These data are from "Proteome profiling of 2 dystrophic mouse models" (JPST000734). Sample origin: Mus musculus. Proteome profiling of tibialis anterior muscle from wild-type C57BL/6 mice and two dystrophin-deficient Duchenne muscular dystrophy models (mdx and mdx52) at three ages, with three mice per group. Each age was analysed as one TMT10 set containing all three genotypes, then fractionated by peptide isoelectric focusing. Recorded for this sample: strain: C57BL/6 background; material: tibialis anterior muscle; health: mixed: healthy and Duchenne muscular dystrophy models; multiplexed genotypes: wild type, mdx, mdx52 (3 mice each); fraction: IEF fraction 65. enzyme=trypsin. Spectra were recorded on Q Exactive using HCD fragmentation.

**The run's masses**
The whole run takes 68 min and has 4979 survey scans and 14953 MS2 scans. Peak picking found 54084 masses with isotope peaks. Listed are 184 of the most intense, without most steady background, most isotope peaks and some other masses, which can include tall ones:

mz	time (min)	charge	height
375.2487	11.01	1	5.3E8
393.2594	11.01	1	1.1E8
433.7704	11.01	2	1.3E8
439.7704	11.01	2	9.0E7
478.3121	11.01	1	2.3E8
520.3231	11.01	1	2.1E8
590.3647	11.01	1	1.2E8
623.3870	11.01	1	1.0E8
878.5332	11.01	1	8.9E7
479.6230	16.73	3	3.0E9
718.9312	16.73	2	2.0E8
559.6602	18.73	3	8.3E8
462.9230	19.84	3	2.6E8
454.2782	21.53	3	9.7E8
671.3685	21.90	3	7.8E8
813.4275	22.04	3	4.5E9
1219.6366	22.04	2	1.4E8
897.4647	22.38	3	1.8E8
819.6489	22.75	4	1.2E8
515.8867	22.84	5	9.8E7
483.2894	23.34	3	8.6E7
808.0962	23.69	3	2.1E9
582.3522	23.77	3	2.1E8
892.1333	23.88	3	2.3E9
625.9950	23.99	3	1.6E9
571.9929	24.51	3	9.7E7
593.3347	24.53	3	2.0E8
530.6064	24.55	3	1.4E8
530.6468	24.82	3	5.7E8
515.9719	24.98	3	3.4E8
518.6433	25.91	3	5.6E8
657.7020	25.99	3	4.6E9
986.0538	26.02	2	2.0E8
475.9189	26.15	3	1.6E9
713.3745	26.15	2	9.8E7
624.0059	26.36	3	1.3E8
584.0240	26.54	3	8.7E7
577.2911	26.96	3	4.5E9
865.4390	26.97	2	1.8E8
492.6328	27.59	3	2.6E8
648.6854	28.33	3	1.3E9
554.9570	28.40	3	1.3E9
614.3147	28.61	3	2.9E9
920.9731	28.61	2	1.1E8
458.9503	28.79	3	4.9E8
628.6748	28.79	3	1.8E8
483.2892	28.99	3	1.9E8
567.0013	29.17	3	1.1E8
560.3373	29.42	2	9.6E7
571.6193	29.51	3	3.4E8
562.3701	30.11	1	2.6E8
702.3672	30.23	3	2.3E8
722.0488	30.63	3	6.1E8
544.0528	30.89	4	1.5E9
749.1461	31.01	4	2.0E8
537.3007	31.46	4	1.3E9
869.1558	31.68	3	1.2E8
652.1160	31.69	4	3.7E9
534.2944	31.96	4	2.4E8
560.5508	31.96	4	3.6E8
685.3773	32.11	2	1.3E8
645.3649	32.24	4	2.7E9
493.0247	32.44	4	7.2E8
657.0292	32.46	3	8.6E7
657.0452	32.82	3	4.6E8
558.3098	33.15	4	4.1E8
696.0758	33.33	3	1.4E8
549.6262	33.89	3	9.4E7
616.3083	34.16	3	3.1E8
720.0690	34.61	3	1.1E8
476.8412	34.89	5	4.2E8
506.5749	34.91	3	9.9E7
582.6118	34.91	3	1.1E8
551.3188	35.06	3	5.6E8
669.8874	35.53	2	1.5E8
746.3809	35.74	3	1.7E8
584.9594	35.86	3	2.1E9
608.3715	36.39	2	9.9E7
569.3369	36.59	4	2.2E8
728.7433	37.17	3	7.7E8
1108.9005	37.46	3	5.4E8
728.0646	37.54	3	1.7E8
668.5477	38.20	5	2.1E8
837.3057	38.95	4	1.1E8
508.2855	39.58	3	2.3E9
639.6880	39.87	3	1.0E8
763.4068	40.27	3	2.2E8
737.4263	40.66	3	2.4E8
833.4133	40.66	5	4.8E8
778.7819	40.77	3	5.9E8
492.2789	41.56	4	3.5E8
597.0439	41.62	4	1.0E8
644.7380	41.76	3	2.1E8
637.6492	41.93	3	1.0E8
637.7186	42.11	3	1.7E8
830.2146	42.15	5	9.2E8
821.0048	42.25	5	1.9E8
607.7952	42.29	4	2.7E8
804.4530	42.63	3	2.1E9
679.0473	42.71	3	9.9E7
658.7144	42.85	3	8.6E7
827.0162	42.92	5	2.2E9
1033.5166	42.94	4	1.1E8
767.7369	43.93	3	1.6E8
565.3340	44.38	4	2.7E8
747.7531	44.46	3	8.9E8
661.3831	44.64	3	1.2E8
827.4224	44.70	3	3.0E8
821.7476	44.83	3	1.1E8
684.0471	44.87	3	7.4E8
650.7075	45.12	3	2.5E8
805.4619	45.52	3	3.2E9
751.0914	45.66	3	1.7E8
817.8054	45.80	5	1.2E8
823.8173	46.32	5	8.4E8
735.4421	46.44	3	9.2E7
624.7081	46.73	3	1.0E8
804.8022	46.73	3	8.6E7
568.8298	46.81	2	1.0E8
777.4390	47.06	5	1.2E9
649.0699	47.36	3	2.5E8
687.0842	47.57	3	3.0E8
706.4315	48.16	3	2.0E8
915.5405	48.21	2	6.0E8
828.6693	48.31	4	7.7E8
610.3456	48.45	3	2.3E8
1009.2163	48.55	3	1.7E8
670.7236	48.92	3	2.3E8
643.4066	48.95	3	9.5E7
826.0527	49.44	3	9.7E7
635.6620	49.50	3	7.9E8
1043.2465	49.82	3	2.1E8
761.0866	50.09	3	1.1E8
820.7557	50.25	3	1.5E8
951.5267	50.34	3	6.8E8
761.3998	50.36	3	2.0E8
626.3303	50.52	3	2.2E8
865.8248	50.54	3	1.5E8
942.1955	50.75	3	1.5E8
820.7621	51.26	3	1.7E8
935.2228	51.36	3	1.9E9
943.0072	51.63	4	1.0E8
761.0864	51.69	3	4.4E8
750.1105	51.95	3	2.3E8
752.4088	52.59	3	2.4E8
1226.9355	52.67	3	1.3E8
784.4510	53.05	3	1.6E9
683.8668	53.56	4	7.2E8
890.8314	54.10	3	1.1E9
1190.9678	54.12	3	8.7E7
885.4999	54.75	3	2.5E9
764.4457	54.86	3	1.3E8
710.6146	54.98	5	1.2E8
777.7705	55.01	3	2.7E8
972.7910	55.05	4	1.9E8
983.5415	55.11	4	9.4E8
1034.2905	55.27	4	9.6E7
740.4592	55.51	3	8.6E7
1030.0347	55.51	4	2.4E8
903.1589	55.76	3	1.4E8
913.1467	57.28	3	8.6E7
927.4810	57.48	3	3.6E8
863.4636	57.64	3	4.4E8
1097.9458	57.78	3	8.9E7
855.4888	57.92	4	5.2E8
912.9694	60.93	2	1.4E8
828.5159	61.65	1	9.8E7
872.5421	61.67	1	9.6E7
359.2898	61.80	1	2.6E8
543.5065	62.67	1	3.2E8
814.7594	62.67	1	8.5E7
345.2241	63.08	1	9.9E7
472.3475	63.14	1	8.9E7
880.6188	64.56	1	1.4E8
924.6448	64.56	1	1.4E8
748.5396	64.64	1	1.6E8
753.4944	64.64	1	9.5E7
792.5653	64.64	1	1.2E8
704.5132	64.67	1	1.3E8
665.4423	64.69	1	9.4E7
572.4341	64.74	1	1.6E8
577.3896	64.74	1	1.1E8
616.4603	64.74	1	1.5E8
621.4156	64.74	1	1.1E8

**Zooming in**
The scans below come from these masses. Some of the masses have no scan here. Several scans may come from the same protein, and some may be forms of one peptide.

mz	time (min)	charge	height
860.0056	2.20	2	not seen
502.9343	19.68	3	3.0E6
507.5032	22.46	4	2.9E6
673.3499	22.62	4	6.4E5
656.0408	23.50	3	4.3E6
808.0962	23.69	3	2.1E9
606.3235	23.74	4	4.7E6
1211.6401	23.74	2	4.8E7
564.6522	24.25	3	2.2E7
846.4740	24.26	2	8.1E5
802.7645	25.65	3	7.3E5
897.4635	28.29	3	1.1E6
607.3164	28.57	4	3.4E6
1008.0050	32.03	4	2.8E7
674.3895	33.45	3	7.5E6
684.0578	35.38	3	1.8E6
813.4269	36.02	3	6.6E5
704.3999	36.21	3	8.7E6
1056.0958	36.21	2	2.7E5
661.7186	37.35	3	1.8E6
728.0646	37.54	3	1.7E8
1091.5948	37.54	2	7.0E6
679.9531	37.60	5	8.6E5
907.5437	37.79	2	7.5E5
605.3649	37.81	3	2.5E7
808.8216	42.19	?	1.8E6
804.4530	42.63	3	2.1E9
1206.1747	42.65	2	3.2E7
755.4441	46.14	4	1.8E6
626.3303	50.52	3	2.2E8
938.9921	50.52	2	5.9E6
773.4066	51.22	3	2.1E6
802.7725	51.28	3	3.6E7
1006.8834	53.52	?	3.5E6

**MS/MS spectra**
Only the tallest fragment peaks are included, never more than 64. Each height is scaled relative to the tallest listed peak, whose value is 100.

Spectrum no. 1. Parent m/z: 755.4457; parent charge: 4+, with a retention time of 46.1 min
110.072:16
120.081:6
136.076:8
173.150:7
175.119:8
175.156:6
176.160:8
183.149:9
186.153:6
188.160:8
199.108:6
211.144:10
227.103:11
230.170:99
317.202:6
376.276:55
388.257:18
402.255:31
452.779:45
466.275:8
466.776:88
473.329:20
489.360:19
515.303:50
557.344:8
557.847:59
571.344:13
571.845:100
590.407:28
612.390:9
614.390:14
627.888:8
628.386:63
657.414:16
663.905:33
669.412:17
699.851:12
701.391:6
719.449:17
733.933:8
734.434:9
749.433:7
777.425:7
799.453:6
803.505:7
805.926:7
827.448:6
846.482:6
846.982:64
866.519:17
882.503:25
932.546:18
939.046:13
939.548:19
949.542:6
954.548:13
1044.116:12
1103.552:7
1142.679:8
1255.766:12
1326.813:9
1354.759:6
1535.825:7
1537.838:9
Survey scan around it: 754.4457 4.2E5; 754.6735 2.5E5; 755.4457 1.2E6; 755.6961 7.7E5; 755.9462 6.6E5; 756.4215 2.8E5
Putative IDs:
1) (+229.16)-SK(+229.16)EEPLLAPEENK(+229.16)FETLK(+229.16), 99%
Protein: Protein phosphatase 1 regulatory subunit 3A (Ppp1r3a, Q99MR9)
Peaks accounted for: 376.276 y1, 489.360 y2, 590.407 y3, 719.449 y4, 866.519 y5, 612.390 y6++, 669.412 y7++, 733.933 y8++, 846.982 y10++, 882.503 y11++, 939.046 y12++, 1044.116 y14++, 317.202 b1, 803.505 b3, 402.255 b3++, 932.546 b4, 466.776 b4++, 515.303 b5++, 1142.679 b6, 571.845 b6++, 1255.766 b7, 628.386 b7++, 1326.813 b8, 663.905 b8++, 183.149 internal-PL-CO, 199.108 internal-EP-CO, 211.144 internal-PL, 227.103 internal-EP, 827.448 internal-PEENK(+229.16), 120.081 imm F, 230.170 whole tag, 734.434 y8++ M+1, 939.548 y12++ M+1

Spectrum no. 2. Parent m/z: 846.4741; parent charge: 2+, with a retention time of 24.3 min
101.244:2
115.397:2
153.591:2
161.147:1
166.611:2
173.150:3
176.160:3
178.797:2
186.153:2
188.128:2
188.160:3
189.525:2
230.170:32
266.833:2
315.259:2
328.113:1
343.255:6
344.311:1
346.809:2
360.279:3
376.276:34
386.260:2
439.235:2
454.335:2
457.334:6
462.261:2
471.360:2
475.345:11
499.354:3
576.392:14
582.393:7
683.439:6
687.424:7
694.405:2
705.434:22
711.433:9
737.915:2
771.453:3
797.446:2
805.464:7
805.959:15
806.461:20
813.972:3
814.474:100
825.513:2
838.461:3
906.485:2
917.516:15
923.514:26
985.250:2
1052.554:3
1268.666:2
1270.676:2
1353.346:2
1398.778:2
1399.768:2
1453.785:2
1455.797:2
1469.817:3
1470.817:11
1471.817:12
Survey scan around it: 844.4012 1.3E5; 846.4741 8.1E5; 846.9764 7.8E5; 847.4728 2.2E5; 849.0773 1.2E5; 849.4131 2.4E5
Putative IDs:
1) (+229.16)-IRM(+15.99)EPDETVK(+229.16), 99%
Protein: UV excision repair protein RAD23 homolog A (Rad23a, P54726)
Peaks accounted for: 376.276 y1, 475.345 y2, 576.392 y3, 705.434 y4, 917.516 y6, 343.255 b1, 499.354 b2, 457.334 y2-H2O, 687.424 y4-H2O, 582.393 b3-CH4SO, 711.433 b4-CH4SO, 923.514 b6-CH4SO, 1052.554 b7-CH4SO, 315.259 a1, 471.360 a2, 814.474 precursor-CH4SO++, 230.170 whole tag

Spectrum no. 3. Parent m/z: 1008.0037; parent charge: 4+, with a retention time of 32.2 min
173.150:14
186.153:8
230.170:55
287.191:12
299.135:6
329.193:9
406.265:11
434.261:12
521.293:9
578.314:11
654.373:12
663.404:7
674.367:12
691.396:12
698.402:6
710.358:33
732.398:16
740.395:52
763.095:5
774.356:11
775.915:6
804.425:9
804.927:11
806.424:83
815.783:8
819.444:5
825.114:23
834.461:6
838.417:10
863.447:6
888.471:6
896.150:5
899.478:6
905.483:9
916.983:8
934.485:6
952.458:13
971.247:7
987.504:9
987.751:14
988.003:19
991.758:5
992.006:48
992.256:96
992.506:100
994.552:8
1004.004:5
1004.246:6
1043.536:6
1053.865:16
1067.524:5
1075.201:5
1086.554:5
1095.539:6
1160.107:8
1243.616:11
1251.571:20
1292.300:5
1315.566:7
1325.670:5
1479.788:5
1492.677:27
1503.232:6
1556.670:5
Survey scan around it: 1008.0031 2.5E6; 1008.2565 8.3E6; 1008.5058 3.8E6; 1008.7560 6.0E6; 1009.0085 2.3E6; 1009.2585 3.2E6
Putative IDs: unassigned

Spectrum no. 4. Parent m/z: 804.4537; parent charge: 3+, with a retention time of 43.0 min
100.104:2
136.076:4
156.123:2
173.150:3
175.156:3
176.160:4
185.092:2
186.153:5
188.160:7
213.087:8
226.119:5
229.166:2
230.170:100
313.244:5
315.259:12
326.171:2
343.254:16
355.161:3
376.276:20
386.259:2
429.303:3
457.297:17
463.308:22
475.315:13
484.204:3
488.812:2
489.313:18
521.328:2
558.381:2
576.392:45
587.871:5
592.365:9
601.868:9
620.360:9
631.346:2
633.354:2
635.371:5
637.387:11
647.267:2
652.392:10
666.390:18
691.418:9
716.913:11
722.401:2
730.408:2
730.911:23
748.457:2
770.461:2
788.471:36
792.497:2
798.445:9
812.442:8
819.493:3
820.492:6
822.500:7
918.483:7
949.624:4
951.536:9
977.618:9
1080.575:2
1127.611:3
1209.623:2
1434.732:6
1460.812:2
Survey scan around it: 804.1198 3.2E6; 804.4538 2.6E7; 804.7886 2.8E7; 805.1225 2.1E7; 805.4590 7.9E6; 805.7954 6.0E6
Putative IDs:
1) (+229.16)-LNYK(+229.16)PQEEYPDLSK(+229.16), 99%
Protein: Creatine kinase M-type (Ckm, P07310)
Peaks accounted for: 376.276 y1, 463.308 y2, 576.392 y3, 691.418 y4, 788.471 y5, 951.536 y6, 1080.575 y7, 1209.623 y8, 1434.732 y10, 343.254 b1, 457.297 b2, 620.360 b3, 977.618 b4, 489.313 b4++, 601.868 b6++, 666.390 b7++, 1460.812 b8, 730.911 b8++, 812.442 b9++, 918.483 b11++, 558.381 y3-H2O, 770.461 y5-H2O, 722.401 b8-NH3++, 315.259 a1, 429.303 a2, 592.365 a3, 949.624 a4, 798.445 precursor-H2O+++, 185.092 internal-PD-CO, 213.087 internal-PD, 226.119 internal-PQ, 326.171 internal-PDL, 355.161 internal-PQE, 484.204 internal-PQEE, 521.328 internal-YK(+229.16), 635.371 internal-NYK(+229.16), 647.267 internal-PQEEY, 136.076 imm Y, 230.170 whole tag

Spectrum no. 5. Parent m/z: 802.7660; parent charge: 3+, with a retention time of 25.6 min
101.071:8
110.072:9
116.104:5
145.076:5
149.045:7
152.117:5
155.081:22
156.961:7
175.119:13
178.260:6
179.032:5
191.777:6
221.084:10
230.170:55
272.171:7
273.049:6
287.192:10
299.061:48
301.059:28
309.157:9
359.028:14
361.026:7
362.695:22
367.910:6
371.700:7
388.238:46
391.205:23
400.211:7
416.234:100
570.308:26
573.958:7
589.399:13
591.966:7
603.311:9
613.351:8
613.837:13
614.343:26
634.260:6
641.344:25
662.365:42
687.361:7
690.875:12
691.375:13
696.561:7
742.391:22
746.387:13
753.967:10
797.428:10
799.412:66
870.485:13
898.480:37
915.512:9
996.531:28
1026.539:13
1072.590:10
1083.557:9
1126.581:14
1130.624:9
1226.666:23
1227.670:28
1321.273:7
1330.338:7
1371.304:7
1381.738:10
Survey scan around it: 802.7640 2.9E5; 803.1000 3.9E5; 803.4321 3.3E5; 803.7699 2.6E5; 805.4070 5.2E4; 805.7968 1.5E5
Putative IDs:
1) (+229.16)-GEPGATGVQGPPGPAGEEGK(+229.16)R, 99%
Protein: Collagen alpha-1(I) chain (Col1a1, P11087)
Peaks accounted for: 175.119 y1, 589.399 y3, 1072.590 y8, 1226.666 y10, 613.837 y10++, 662.365 y11++, 690.875 y12++, 287.192 b1, 416.234 b2, 570.308 b4, 641.344 b5, 742.391 b6, 799.412 b7, 898.480 b8, 1026.539 b9, 1083.557 b10, 746.387 y13-NH3++, 388.238 a2, 613.351 a5, 870.485 a8, 155.081 internal-PG, 309.157 internal-GPPG, 101.071 imm Q, 230.170 whole tag, 691.375 y12++ M+1, 1227.670 y10 M+1

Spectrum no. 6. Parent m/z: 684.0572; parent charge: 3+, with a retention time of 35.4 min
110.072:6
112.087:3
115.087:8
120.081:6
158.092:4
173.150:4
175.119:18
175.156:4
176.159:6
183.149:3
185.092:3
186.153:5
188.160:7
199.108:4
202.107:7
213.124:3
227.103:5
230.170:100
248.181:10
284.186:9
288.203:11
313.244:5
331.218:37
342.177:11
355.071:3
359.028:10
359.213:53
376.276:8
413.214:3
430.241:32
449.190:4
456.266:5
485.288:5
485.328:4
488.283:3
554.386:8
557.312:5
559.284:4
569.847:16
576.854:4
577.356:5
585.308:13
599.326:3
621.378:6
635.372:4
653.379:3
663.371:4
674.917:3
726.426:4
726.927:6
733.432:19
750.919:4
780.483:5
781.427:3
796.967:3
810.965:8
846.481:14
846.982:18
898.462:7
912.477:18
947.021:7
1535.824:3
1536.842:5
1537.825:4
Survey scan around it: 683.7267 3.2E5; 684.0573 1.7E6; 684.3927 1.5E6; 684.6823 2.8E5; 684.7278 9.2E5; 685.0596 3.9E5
Putative IDs:
1) (+229.16)-EPEPVK(+229.16)PLE(+14.02)EAPSR, 85%
Protein: Protein phosphatase 1 regulatory subunit 3A (Ppp1r3a, Q99MR9)
Peaks accounted for: 175.119 y1, 430.241 y4, 559.284 y5, 912.477 y8, 635.372 y9++, 733.432 y11++, 359.213 b1, 456.266 b2, 585.308 b3, 781.427 b5, 569.847 b6++, 674.917 b8++, 810.965 b10++, 846.481 b11++, 158.092 y1-NH3, 342.177 y3-NH3, 413.214 y4-NH3, 331.218 a1, 557.312 a3, 185.092 internal-PS, 199.108 internal-PE-CO, 227.103 internal-PE, 554.386 internal-PVK(+229.16), 780.483 internal-PEPVK(+229.16), 112.087 imm R-NH3, 230.170 whole tag, 846.982 b11++ M+1

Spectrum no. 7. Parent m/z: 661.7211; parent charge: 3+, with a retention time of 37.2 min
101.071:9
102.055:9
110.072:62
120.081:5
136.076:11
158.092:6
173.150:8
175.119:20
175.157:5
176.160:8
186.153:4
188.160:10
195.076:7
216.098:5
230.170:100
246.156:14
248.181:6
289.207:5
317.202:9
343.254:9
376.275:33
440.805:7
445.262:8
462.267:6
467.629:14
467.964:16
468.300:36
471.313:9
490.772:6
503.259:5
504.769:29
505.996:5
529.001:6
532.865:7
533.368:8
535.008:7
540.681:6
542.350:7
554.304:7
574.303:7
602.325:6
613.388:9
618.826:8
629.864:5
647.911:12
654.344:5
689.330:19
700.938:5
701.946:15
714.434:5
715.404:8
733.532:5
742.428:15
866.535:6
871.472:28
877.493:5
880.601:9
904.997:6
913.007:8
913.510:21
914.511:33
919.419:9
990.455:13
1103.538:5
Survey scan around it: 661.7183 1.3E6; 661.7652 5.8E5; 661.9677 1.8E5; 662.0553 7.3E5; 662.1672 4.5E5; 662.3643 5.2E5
Putative IDs:
1) (+229.16)-SQEDTEAIFK(+229.16)K(+229.16), 90%
Protein: U3 small nucleolar RNA-associated protein 6 homolog (Utp6, Q8VCY6)
Peaks accounted for: 376.275 y1, 733.532 y2, 880.601 y3, 440.805 y3++, 532.865 y5++, 647.911 y7++, 317.202 b1, 445.262 b2, 574.303 b3, 689.330 b4, 919.419 b6, 990.455 b7, 1103.538 b8, 289.207 a1, 101.071 imm Q, 102.055 imm E, 120.081 imm F, 230.170 whole tag, 533.368 y5++ M+1

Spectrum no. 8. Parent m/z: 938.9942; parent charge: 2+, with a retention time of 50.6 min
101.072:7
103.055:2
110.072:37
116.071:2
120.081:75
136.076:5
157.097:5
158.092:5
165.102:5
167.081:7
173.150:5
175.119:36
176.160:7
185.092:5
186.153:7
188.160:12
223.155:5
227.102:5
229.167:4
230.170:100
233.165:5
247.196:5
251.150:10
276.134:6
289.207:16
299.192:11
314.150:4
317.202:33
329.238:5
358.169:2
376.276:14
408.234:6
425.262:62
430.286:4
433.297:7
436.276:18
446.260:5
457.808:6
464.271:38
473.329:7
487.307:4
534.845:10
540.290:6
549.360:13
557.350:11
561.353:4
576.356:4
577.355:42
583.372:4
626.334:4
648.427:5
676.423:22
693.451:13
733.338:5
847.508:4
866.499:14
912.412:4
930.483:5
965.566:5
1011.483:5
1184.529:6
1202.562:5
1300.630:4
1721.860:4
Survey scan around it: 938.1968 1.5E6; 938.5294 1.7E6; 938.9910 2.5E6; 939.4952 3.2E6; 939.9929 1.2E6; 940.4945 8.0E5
Putative IDs:
1) (+229.16)-SFLVW(+3.99)VNEEDHLR, 90%
Protein: Creatine kinase M-type (Ckm, P07310)
Peaks accounted for: 175.119 y1, 425.262 y3, 540.290 y4, 912.412 y7, 1011.483 y8, 1300.630 y10, 317.202 b1, 464.271 b2, 577.355 b3, 676.423 b4, 866.499 b5, 965.566 b6, 158.092 y1-NH3, 408.234 y3-NH3, 1184.529 y9-NH3, 446.260 b2-H2O, 289.207 a1, 436.276 a2, 549.360 a3, 648.427 a4, 930.483 precursor-NH3++, 223.155 internal-HL-CO, 251.150 internal-HL, 110.072 imm H, 120.081 imm F, 230.170 whole tag

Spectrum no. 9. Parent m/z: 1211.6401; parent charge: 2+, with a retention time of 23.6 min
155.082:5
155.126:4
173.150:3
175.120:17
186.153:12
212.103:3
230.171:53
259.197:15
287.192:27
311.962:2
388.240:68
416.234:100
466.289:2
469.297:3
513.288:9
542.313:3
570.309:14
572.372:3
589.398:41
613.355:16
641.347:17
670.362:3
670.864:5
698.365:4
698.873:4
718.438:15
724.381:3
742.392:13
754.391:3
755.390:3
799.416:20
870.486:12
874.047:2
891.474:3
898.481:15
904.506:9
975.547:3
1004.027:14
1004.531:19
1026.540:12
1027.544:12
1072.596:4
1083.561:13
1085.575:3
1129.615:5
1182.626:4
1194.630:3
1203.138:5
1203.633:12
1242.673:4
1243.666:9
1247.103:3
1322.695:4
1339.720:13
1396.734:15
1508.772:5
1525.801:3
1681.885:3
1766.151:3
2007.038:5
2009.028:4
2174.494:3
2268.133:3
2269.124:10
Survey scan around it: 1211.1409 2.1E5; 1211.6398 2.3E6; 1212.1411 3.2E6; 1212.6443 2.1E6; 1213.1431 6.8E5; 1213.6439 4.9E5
Against scan 5, this peptide measures about 15.99 Da heavier. Shared peaks include that scan's b6, b7, b8, b9, b10, y1, y3 and y8. Shifted by that mass, divided by the ion's charge: scan 5's y10 to 1242.673, y11++ to 670.362, y12++ to 698.873.
Putative IDs:
1) (+229.16)-GEPGATGVQGPP(+15.99)GPAGEEGK(+229.16)R, 75%
Protein: Collagen alpha-1(I) chain (Col1a1, P11087), if the peptide is right
Peaks accounted for: 175.120 y1, 589.398 y3, 718.438 y4, 904.506 y6, 975.547 y7, 1072.596 y8, 1129.615 y9, 1242.673 y10, 1339.720 y11, 670.362 y11++, 1396.734 y12, 698.873 y12++, 891.474 y16++, 2007.038 y19, 1004.027 y19++, 287.192 b1, 416.234 b2, 513.288 b3, 570.309 b4, 641.347 b5, 742.392 b6, 799.416 b7, 898.481 b8, 1026.540 b9, 1083.561 b10, 572.372 y3-NH3, 1322.695 y11-NH3, 754.391 y13-NH3++, 724.381 b6-H2O, 259.197 a1, 388.240 a2, 542.313 a4, 613.355 a5, 870.486 a8, 1203.138 precursor-NH3++, 155.082 internal-PG, 230.171 whole tag, 670.864 y11++ M+1, 1004.531 y19++ M+1, 1027.544 b9 M+1, 1203.633 precursor-NH3++ M+1

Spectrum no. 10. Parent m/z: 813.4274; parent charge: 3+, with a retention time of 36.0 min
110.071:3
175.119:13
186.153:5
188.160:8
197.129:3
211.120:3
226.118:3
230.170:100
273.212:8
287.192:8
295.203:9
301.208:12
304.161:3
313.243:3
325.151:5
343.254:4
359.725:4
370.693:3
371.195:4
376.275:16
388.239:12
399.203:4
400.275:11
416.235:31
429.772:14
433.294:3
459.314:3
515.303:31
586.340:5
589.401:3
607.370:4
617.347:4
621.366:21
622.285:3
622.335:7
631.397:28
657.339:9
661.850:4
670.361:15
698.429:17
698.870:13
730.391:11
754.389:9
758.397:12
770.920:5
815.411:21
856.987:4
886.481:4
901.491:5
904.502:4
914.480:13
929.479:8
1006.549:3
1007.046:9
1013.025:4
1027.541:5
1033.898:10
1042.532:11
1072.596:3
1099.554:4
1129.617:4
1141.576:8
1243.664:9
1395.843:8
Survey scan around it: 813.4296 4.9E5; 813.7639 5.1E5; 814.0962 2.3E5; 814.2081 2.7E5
Compared with scan 5, the neutral mass is about 31.98 Da heavier. Recurring here: scan 5's b1, b2, y1, y3 and y8.
Putative IDs:
1) (+229.16)-GEP(+15.99)GATGVQGPP(+15.99)GPAGEEGK(+229.16)R, 70%
Protein: Collagen alpha-1(I) chain (Col1a1, P11087), if the peptide is right
Peaks accounted for: 175.119 y1, 589.401 y3, 295.203 y3++, 359.725 y4++, 904.502 y6, 1072.596 y8, 1129.617 y9, 670.361 y11++, 698.870 y12++, 287.192 b1, 416.235 b2, 657.339 b5, 758.397 b6, 815.411 b7, 914.480 b8, 1042.532 b9, 1099.554 b10, 661.850 y11-NH3++, 754.389 y13-NH3++, 388.239 a2, 730.391 a6, 886.481 a8, 226.118 internal-GPA, 325.151 internal-GPP(+15.99)G, 230.170 whole tag

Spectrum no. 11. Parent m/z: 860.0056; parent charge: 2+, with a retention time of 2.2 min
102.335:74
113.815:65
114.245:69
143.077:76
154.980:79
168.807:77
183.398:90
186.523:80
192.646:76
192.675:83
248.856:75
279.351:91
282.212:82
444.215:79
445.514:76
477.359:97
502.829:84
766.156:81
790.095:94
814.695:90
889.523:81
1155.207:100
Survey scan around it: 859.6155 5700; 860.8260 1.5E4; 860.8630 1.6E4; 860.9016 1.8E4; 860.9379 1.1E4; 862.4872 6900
Putative IDs: no reliable match

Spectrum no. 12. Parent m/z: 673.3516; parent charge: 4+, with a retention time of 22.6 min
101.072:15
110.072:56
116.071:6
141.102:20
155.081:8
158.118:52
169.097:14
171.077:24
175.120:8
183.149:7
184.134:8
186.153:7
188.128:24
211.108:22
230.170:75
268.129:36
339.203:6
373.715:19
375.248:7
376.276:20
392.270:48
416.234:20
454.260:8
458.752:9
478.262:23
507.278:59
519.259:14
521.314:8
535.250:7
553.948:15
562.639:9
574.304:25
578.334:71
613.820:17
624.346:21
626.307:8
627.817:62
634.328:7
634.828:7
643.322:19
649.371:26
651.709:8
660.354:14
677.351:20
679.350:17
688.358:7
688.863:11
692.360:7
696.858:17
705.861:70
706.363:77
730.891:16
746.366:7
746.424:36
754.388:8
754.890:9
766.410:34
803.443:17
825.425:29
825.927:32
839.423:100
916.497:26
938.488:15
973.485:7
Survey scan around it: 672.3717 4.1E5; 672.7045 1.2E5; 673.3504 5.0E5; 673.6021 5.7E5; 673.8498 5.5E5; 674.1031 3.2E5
Putative IDs: not identified

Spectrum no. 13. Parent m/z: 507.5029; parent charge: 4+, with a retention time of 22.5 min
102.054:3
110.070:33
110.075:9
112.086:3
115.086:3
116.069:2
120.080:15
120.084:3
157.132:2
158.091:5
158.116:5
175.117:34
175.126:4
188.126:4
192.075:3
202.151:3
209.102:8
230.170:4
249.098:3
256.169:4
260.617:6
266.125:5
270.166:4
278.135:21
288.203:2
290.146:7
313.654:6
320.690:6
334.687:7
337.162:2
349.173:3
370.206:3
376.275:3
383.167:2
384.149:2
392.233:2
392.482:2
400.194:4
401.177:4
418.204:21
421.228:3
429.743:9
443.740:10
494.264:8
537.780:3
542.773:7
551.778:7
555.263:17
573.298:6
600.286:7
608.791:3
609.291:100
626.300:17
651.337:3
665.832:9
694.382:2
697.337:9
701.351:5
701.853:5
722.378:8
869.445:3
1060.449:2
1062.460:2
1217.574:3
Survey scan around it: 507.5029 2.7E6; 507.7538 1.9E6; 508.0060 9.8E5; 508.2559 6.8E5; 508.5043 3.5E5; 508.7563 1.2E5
Putative IDs:
1) (+229.16)-RH(+15.99)EAFESDLAAHQDR, 75%
Protein: Alpha-actinin-3 (Actn3, O88990), if the peptide is right
Peaks accounted for: 175.117 y1, 290.146 y2, 418.204 y3, 555.263 y4, 278.135 y4++, 626.300 y5, 313.654 y5++, 697.337 y6, 349.173 y6++, 270.166 b2++, 334.687 b3++, 370.206 b4++, 443.740 b5++, 551.778 b7++, 1217.574 b8, 609.291 b8++, 665.832 b9++, 701.351 b10++, 158.091 y1-NH3, 400.194 y3-H2O, 401.177 y3-NH3, 651.337 b3-NH3, 722.378 b4-NH3, 542.773 b7-H2O++, 600.286 b8-H2O++, 209.102 internal-AH, 266.125 internal-HQ, 337.162 internal-AHQ, 102.054 imm E, 110.070 imm H, 112.086 imm R-NH3, 120.080 imm F, 230.170 whole tag, 701.853 b10++ M+1

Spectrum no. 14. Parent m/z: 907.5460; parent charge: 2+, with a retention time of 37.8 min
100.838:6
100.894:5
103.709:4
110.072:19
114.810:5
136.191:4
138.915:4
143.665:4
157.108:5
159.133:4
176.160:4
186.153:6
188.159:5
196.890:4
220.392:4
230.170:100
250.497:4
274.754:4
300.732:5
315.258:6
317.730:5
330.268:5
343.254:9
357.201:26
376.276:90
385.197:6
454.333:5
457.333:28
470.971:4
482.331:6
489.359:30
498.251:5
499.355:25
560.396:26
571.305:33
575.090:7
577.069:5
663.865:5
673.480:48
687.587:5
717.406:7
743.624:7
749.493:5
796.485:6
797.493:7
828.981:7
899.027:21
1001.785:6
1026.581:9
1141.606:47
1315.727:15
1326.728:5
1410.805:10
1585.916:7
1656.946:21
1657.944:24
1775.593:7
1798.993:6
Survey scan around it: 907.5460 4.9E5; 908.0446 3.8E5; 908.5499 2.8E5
Putative IDs:
1) (+229.16)-LRPAETEDIAIK(+229.16), 99%
Protein: ATP-binding cassette sub-family C member 9 (Abcc9, P70170)
Peaks accounted for: 376.276 y1, 489.359 y2, 560.396 y3, 673.480 y4, 1315.727 y10, 343.254 b1, 499.355 b2, 796.485 b5, 1026.581 b7, 1141.606 b8, 571.305 b8++, 482.331 b2-NH3, 315.258 a1, 899.027 precursor-NH3++, 230.170 whole tag

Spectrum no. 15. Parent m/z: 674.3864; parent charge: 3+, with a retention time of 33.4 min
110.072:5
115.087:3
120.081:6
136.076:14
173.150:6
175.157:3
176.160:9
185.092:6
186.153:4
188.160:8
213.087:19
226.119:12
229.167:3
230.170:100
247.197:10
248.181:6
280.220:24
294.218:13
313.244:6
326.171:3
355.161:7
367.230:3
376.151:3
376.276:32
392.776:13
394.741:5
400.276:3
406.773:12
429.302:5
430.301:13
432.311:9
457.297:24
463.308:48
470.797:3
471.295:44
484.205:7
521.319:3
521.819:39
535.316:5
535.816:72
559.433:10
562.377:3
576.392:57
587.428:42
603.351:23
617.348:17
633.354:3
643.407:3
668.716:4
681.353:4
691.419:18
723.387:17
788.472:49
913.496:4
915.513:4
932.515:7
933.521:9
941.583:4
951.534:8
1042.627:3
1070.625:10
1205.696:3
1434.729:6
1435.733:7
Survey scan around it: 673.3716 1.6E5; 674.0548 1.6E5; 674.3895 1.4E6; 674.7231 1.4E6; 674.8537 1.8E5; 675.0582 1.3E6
Relative to scan 4, the neutral mass is about 390.20 Da lighter. Shared peaks include that scan's y1, y2, y3, y4, y5, y6 and y10. Shifted by that mass, divided by the ion's charge: scan 4's b4 to 587.428 (b1 here), b4++ to 294.218 (b1++ here), b6++ to 406.773 (b3++ here), b7++ to 471.295 (b4++ here), b8 to 1070.625 (b5 here).
Putative IDs:
1) (+229.16)-K(+229.16)PQEEYPDLSK(+229.16), 99%
Protein: Creatine kinase M-type (Ckm, P07310)
Peaks accounted for: 376.276 y1, 463.308 y2, 576.392 y3, 691.419 y4, 788.472 y5, 394.741 y5++, 951.534 y6, 1434.729 y10, 587.428 b1, 294.218 b1++, 406.773 b3++, 941.583 b4, 471.295 b4++, 1070.625 b5, 535.816 b5++, 617.348 b6++, 723.387 b8++, 933.521 y6-H2O, 559.433 a1, 1042.627 a5, 668.716 precursor-NH3+++, 185.092 internal-PD-CO, 213.087 internal-PD, 226.119 internal-PQ, 326.171 internal-PDL, 355.161 internal-PQE, 376.151 internal-YPD, 484.205 internal-PQEE, 136.076 imm Y, 230.170 whole tag, 1435.733 y10 M+1

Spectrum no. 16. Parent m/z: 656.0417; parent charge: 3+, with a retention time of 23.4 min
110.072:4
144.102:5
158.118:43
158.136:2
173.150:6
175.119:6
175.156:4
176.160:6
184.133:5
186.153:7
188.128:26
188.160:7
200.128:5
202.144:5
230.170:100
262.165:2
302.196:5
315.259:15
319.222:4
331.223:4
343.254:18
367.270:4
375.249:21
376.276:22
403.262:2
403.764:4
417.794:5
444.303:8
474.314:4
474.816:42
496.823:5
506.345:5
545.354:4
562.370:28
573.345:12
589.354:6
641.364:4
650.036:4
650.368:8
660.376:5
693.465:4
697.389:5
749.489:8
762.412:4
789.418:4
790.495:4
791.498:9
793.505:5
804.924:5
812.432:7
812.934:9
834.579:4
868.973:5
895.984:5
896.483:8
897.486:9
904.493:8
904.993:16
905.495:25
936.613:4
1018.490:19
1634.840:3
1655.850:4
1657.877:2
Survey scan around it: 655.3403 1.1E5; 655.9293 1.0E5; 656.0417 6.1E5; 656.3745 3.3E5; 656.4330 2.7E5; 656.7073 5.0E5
Putative IDs:
1) (+229.16)-LTESENDNTK(+229.16)K(+229.16), 99%
Protein: PDZ and LIM domain protein 5 (Pdlim5, Q8CI51)
Peaks accounted for: 376.276 y1, 367.270 y2++, 834.579 y3, 417.794 y3++, 474.816 y4++, 589.354 y6++, 697.389 y8++, 812.432 y10++, 343.254 b1, 444.303 b2, 573.345 b3, 660.376 b4, 789.418 b5, 1018.490 b7, 315.259 a1, 545.354 a3, 650.036 precursor-H2O+++, 650.368 precursor-NH3+++, 230.170 whole tag, 812.934 y10++ M+1

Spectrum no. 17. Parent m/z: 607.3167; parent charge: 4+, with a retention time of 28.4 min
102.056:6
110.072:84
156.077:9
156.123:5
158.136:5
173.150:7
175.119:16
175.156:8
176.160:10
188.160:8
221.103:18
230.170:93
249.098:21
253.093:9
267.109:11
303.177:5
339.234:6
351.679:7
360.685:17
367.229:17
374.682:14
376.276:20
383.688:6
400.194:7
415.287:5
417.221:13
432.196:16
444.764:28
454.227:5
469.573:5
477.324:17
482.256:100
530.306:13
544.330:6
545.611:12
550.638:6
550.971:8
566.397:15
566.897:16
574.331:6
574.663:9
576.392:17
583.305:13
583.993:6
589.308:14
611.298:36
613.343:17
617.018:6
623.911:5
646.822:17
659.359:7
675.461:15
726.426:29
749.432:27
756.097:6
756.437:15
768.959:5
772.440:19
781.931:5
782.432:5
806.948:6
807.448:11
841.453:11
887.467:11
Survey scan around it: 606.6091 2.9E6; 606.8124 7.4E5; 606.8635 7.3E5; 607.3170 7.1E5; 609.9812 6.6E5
Putative IDs:
1) (+229.16)-HDEHN(+0.98)GK(+229.16)ELDLM(+15.99)INQR with an M+2 precursor, 90%
Protein: Protein phosphatase 1 regulatory subunit 3A (Ppp1r3a, Q99MR9)
Peaks accounted for: 175.119 y1, 303.177 y2, 417.221 y3, 530.306 y4, 367.229 b1, 482.256 b2, 611.298 b3, 374.682 b4++, 432.196 b5++, 469.573 b8+++, 545.611 b10+++, 583.305 b11+++, 400.194 y3-NH3, 613.343 y5-CH4SO, 726.426 y6-CH4SO, 841.453 y7-CH4SO, 339.234 a1, 544.330 internal-GK(+229.16)E, 659.359 internal-N(+0.98)GK(+229.16)E, 102.056 imm E, 110.072 imm H, 230.170 whole tag

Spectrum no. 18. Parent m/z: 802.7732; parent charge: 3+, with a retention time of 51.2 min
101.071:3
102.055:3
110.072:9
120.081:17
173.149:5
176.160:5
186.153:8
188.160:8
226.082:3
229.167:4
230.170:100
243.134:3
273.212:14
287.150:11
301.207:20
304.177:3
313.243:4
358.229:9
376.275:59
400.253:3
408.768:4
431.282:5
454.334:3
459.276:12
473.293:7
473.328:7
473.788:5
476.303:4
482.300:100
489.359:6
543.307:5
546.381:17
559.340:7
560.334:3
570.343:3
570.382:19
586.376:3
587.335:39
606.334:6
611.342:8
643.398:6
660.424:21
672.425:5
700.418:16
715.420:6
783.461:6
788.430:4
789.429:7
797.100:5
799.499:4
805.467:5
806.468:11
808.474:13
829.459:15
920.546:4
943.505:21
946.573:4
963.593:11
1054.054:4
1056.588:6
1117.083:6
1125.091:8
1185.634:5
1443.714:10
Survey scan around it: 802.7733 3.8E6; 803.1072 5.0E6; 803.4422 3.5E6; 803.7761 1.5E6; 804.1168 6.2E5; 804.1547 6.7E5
Putative IDs:
1) (+229.16)-AGTQIENIEE(+14.02)DFRNGLK(+229.16), 65%
2) (+229.16)-AGTQIENIEED(+14.02)FRNGLK(+229.16), 20%
These differ only in where the modification sits.
Protein: Alpha-actinin-3 (Actn3, O88990) (or a close relative)
Peaks accounted for under the best match: 376.275 y1, 489.359 y2, 546.381 y3, 660.424 y4, 408.768 y5++, 963.593 y6, 482.300 y6++, 611.342 y8++, 789.429 y11++, 301.207 b1, 358.229 b2, 459.276 b3, 587.335 b4, 700.418 b5, 829.459 b6, 943.505 b7, 1056.588 b8, 1185.634 b9, 1443.714 b11, 643.398 y4-NH3, 799.499 y5-NH3, 400.253 y5-NH3++, 946.573 y6-NH3, 473.788 y6-NH3++, 273.212 a1, 431.282 a3, 559.340 a4, 672.425 a5, 797.100 precursor-NH3+++, 243.134 internal-IE, 304.177 internal-FR, 101.071 imm Q, 102.055 imm E, 120.081 imm F, 230.170 whole tag

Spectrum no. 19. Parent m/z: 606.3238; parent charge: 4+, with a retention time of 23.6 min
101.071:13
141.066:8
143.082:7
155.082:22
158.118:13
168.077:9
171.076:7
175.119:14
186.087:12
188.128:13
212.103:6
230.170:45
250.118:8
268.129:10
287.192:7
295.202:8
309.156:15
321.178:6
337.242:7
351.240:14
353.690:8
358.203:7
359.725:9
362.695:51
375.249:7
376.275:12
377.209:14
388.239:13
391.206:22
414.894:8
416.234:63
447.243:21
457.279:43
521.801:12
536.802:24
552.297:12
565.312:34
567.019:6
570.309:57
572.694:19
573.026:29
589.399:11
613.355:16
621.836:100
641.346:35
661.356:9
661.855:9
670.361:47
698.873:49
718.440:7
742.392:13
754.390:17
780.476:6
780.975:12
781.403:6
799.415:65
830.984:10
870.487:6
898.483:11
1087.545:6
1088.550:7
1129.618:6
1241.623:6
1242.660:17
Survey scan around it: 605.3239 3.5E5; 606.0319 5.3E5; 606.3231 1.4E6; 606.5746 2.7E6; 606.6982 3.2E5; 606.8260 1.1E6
Compared with scan 5, this peptide measures about 15.99 Da heavier. The peaks in common include that scan's b2, b4, b5, b6, b7, b8, y1 and y3. Moved by the same mass, divided by the ion's charge: scan 5's y10 to 1242.660, y10++ to 621.836, y11++ to 670.361, y12++ to 698.873.
Putative IDs:
1) (+229.16)-GEPGATGVQGPP(+15.99)GPAGEEGK(+229.16)R, 90%
Protein: Collagen alpha-1(I) chain (Col1a1, P11087)
Peaks accounted for: 175.119 y1, 589.399 y3, 295.202 y3++, 718.440 y4, 359.725 y4++, 536.802 y8++, 358.203 y8+++, 1129.618 y9, 565.312 y9++, 377.209 y9+++, 1242.660 y10, 621.836 y10++, 414.894 y10+++, 670.361 y11++, 447.243 y11+++, 698.873 y12++, 287.192 b1, 416.234 b2, 570.309 b4, 641.346 b5, 742.392 b6, 799.415 b7, 898.483 b8, 661.356 y11-H2O++, 661.855 y11-NH3++, 754.390 y13-NH3++, 552.297 b4-H2O, 781.403 b7-H2O, 388.239 a2, 870.487 a8, 143.082 internal-P(+15.99)G-CO, 155.082 internal-PG, 171.076 internal-P(+15.99)G, 186.087 internal-QG, 268.129 internal-GPP(+15.99), 101.071 imm Q, 230.170 whole tag

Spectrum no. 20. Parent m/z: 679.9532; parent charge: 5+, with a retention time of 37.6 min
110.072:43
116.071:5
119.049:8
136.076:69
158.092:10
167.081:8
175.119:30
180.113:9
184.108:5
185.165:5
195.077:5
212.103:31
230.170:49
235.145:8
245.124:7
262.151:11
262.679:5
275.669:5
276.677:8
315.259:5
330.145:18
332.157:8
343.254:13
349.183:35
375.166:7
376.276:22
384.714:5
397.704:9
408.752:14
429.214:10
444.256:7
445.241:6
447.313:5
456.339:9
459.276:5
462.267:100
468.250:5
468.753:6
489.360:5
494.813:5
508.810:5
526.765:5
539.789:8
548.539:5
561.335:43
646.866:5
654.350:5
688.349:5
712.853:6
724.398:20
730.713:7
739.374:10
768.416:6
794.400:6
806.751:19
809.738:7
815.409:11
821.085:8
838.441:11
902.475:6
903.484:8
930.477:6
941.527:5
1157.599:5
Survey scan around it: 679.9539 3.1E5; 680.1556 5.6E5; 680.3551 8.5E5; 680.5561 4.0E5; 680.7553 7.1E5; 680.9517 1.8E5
Putative IDs:
1) (+229.16)-HK(+100.02)TDLNHENLK(+229.16)GGDDLDPNYVLSSR, 35%
Protein: Creatine kinase M-type (Ckm, P07310), if the peptide is right
Peaks accounted for: 175.119 y1, 262.151 y2, 349.183 y3, 462.267 y4, 561.335 y5, 724.398 y6, 838.441 y7, 468.250 y8++, 821.085 b17+++, 158.092 y1-NH3, 245.124 y2-NH3, 332.157 y3-NH3, 444.256 y4-H2O, 445.241 y4-NH3, 1157.599 b7-H2O, 184.108 internal-PN-CO, 212.103 internal-PN, 375.166 internal-PNY, 110.072 imm H, 136.076 imm Y, 230.170 whole tag, 468.753 y8++ M+1

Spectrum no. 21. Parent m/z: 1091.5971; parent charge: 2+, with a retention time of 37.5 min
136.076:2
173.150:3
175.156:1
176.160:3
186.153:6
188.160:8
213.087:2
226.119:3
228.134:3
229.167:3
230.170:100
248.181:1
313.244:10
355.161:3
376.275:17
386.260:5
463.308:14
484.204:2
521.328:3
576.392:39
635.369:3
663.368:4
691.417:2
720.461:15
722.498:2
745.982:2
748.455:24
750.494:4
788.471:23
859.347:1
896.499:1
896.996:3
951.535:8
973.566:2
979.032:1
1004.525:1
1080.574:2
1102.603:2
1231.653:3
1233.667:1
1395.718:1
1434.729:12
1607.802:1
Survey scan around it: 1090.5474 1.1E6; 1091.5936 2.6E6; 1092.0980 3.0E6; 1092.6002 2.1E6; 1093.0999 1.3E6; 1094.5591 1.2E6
Compared with scan 4, the neutral mass is about 229.16 Da lighter. The peaks in common include that scan's y1, y2, y3, y4, y5, y6, y7 and y10. Moved by the same mass: that scan's b2 to 228.134, b4 to 748.455, b8 to 1231.653.
Putative IDs:
1) LNYK(+229.16)PQEEYPDLSK(+229.16), 99%
Protein: Creatine kinase M-type (Ckm, P07310)
Peaks accounted for: 376.275 y1, 463.308 y2, 576.392 y3, 691.417 y4, 788.471 y5, 951.535 y6, 1080.574 y7, 1434.729 y10, 896.499 y11++, 228.134 b2, 748.455 b4, 973.566 b6, 1102.603 b7, 1231.653 b8, 720.461 a4, 213.087 internal-PD, 226.119 internal-PQ, 355.161 internal-PQE, 484.204 internal-PQEE, 521.328 internal-YK(+229.16), 635.369 internal-NYK(+229.16), 136.076 imm Y, 230.170 whole tag

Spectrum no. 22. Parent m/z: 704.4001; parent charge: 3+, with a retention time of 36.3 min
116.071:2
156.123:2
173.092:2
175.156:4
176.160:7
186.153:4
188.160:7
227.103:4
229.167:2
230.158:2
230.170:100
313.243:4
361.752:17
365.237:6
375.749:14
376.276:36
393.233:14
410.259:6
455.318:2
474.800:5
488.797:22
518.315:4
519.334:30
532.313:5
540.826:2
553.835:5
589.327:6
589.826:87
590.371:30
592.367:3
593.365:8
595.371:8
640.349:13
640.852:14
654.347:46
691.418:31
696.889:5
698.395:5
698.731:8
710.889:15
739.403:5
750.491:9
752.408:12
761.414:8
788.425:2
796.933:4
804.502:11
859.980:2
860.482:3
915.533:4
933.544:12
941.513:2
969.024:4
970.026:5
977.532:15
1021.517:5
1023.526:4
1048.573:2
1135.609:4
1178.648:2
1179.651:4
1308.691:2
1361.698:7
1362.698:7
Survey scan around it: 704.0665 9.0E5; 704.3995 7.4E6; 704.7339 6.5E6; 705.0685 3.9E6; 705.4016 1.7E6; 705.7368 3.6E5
Putative IDs:
1) (+229.16)-YK(+229.16)PESDELTAE(+14.02)K(+229.16), 90%
Protein: Protein disulfide-isomerase (P4hb, P09103)
Peaks accounted for: 376.276 y1, 519.334 y2, 590.371 y3, 691.418 y4, 804.502 y5, 933.544 y6, 1048.573 y7, 1135.609 y8, 1361.698 y10, 859.980 y11++, 393.233 b1, 750.491 b2, 375.749 b2++, 488.797 b4++, 532.313 b5++, 1178.648 b6, 589.826 b6++, 654.347 b7++, 710.889 b8++, 761.414 b9++, 796.933 b10++, 915.533 y6-H2O, 752.408 b9-H2O++, 788.425 b10-NH3++, 365.237 a1, 698.395 precursor-H2O+++, 698.731 precursor-NH3+++, 173.092 internal-TA, 227.103 internal-PE, 455.318 internal-K(+229.16)P, 230.170 whole tag, 860.482 y11++ M+1, 1362.698 y10 M+1

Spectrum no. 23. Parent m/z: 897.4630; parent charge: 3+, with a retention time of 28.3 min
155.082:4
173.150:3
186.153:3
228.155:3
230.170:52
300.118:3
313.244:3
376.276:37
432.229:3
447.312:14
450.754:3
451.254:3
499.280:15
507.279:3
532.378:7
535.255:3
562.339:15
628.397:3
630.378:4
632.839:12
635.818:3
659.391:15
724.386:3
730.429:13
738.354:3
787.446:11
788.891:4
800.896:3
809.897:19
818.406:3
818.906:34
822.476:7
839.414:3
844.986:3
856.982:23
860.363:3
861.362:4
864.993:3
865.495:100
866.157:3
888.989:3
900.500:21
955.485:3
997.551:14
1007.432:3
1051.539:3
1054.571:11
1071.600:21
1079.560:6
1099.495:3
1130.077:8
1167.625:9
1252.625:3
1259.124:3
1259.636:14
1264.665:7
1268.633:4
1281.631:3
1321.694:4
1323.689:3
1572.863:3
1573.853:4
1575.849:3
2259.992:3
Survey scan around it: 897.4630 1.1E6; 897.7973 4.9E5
Putative IDs: no confident match

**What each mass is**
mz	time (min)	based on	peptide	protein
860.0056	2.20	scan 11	unknown	-
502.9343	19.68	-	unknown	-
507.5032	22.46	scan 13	(+229.16)-RH(+15.99)EAFESDLAAHQDR (uncertain)	Actn3, if the peptide is right
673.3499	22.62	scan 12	unknown	-
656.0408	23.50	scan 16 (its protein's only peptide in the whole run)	(+229.16)-LTESENDNTK(+229.16)K(+229.16)	Pdlim5 (rests on one peptide)
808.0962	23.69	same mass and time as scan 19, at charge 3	(+229.16)-GEPGATGVQGPP(+15.99)GPAGEEGK(+229.16)R	Col1a1
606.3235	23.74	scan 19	(+229.16)-GEPGATGVQGPP(+15.99)GPAGEEGK(+229.16)R	Col1a1
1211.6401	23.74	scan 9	(+229.16)-GEPGATGVQGPP(+15.99)GPAGEEGK(+229.16)R (uncertain)	Col1a1, if the peptide is right
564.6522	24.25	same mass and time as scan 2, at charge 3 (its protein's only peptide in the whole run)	(+229.16)-IRM(+15.99)EPDETVK(+229.16)	Rad23a (rests on one peptide)
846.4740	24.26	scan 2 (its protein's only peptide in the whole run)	(+229.16)-IRM(+15.99)EPDETVK(+229.16)	Rad23a (rests on one peptide)
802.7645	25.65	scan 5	(+229.16)-GEPGATGVQGPPGPAGEEGK(+229.16)R	Col1a1
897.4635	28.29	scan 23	unknown	-
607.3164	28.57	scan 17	(+229.16)-HDEHN(+0.98)GK(+229.16)ELDLM(+15.99)INQR with an M+2 precursor	Ppp1r3a
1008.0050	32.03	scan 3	unknown	-
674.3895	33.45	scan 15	(+229.16)-K(+229.16)PQEEYPDLSK(+229.16)	Ckm
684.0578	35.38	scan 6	(+229.16)-EPEPVK(+229.16)PLE(+14.02)EAPSR	Ppp1r3a
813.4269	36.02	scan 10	(+229.16)-GEP(+15.99)GATGVQGPP(+15.99)GPAGEEGK(+229.16)R (uncertain)	Col1a1, if the peptide is right
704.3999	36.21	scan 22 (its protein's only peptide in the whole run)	(+229.16)-YK(+229.16)PESDELTAE(+14.02)K(+229.16)	P4hb (rests on one peptide)
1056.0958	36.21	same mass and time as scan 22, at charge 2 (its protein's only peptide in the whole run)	(+229.16)-YK(+229.16)PESDELTAE(+14.02)K(+229.16)	P4hb (rests on one peptide)
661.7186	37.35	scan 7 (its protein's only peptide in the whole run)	(+229.16)-SQEDTEAIFK(+229.16)K(+229.16)	Utp6 (rests on one peptide)
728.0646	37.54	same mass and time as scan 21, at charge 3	LNYK(+229.16)PQEEYPDLSK(+229.16)	Ckm
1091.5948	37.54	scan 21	LNYK(+229.16)PQEEYPDLSK(+229.16)	Ckm
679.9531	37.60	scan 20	(+229.16)-HK(+100.02)TDLNHENLK(+229.16)GGDDLDPNYVLSSR (only a guess)	Ckm, if the peptide is right
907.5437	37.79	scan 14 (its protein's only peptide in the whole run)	(+229.16)-LRPAETEDIAIK(+229.16)	Abcc9 (rests on one peptide)
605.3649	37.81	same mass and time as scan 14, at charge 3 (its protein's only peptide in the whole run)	(+229.16)-LRPAETEDIAIK(+229.16)	Abcc9 (rests on one peptide)
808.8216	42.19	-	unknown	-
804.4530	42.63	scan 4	(+229.16)-LNYK(+229.16)PQEEYPDLSK(+229.16)	Ckm
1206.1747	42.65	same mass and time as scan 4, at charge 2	(+229.16)-LNYK(+229.16)PQEEYPDLSK(+229.16)	Ckm
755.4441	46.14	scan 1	(+229.16)-SK(+229.16)EEPLLAPEENK(+229.16)FETLK(+229.16)	Ppp1r3a
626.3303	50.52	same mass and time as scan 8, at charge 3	(+229.16)-SFLVW(+3.99)VNEEDHLR	Ckm
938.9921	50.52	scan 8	(+229.16)-SFLVW(+3.99)VNEEDHLR	Ckm
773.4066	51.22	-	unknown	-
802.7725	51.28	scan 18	(+229.16)-AGTQIENIEE(+14.02)DFRNGLK(+229.16) (site uncertain)	Actn3 (or a close relative)
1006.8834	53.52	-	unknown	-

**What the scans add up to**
- Scans 1, 6 and 17: 3 peptides of Protein phosphatase 1 regulatory subunit 3A (Ppp1r3a, Q99MR9). These scans cover residues 238-251, 263-280 and 313-328 of its 1089 residues.
- Scans 4, 8, 15 and 21: 3 peptides of Creatine kinase M-type (Ckm, P07310). These scans cover residues 12-25 and 224-236 of its 381 residues. Scan 20 may belong here too.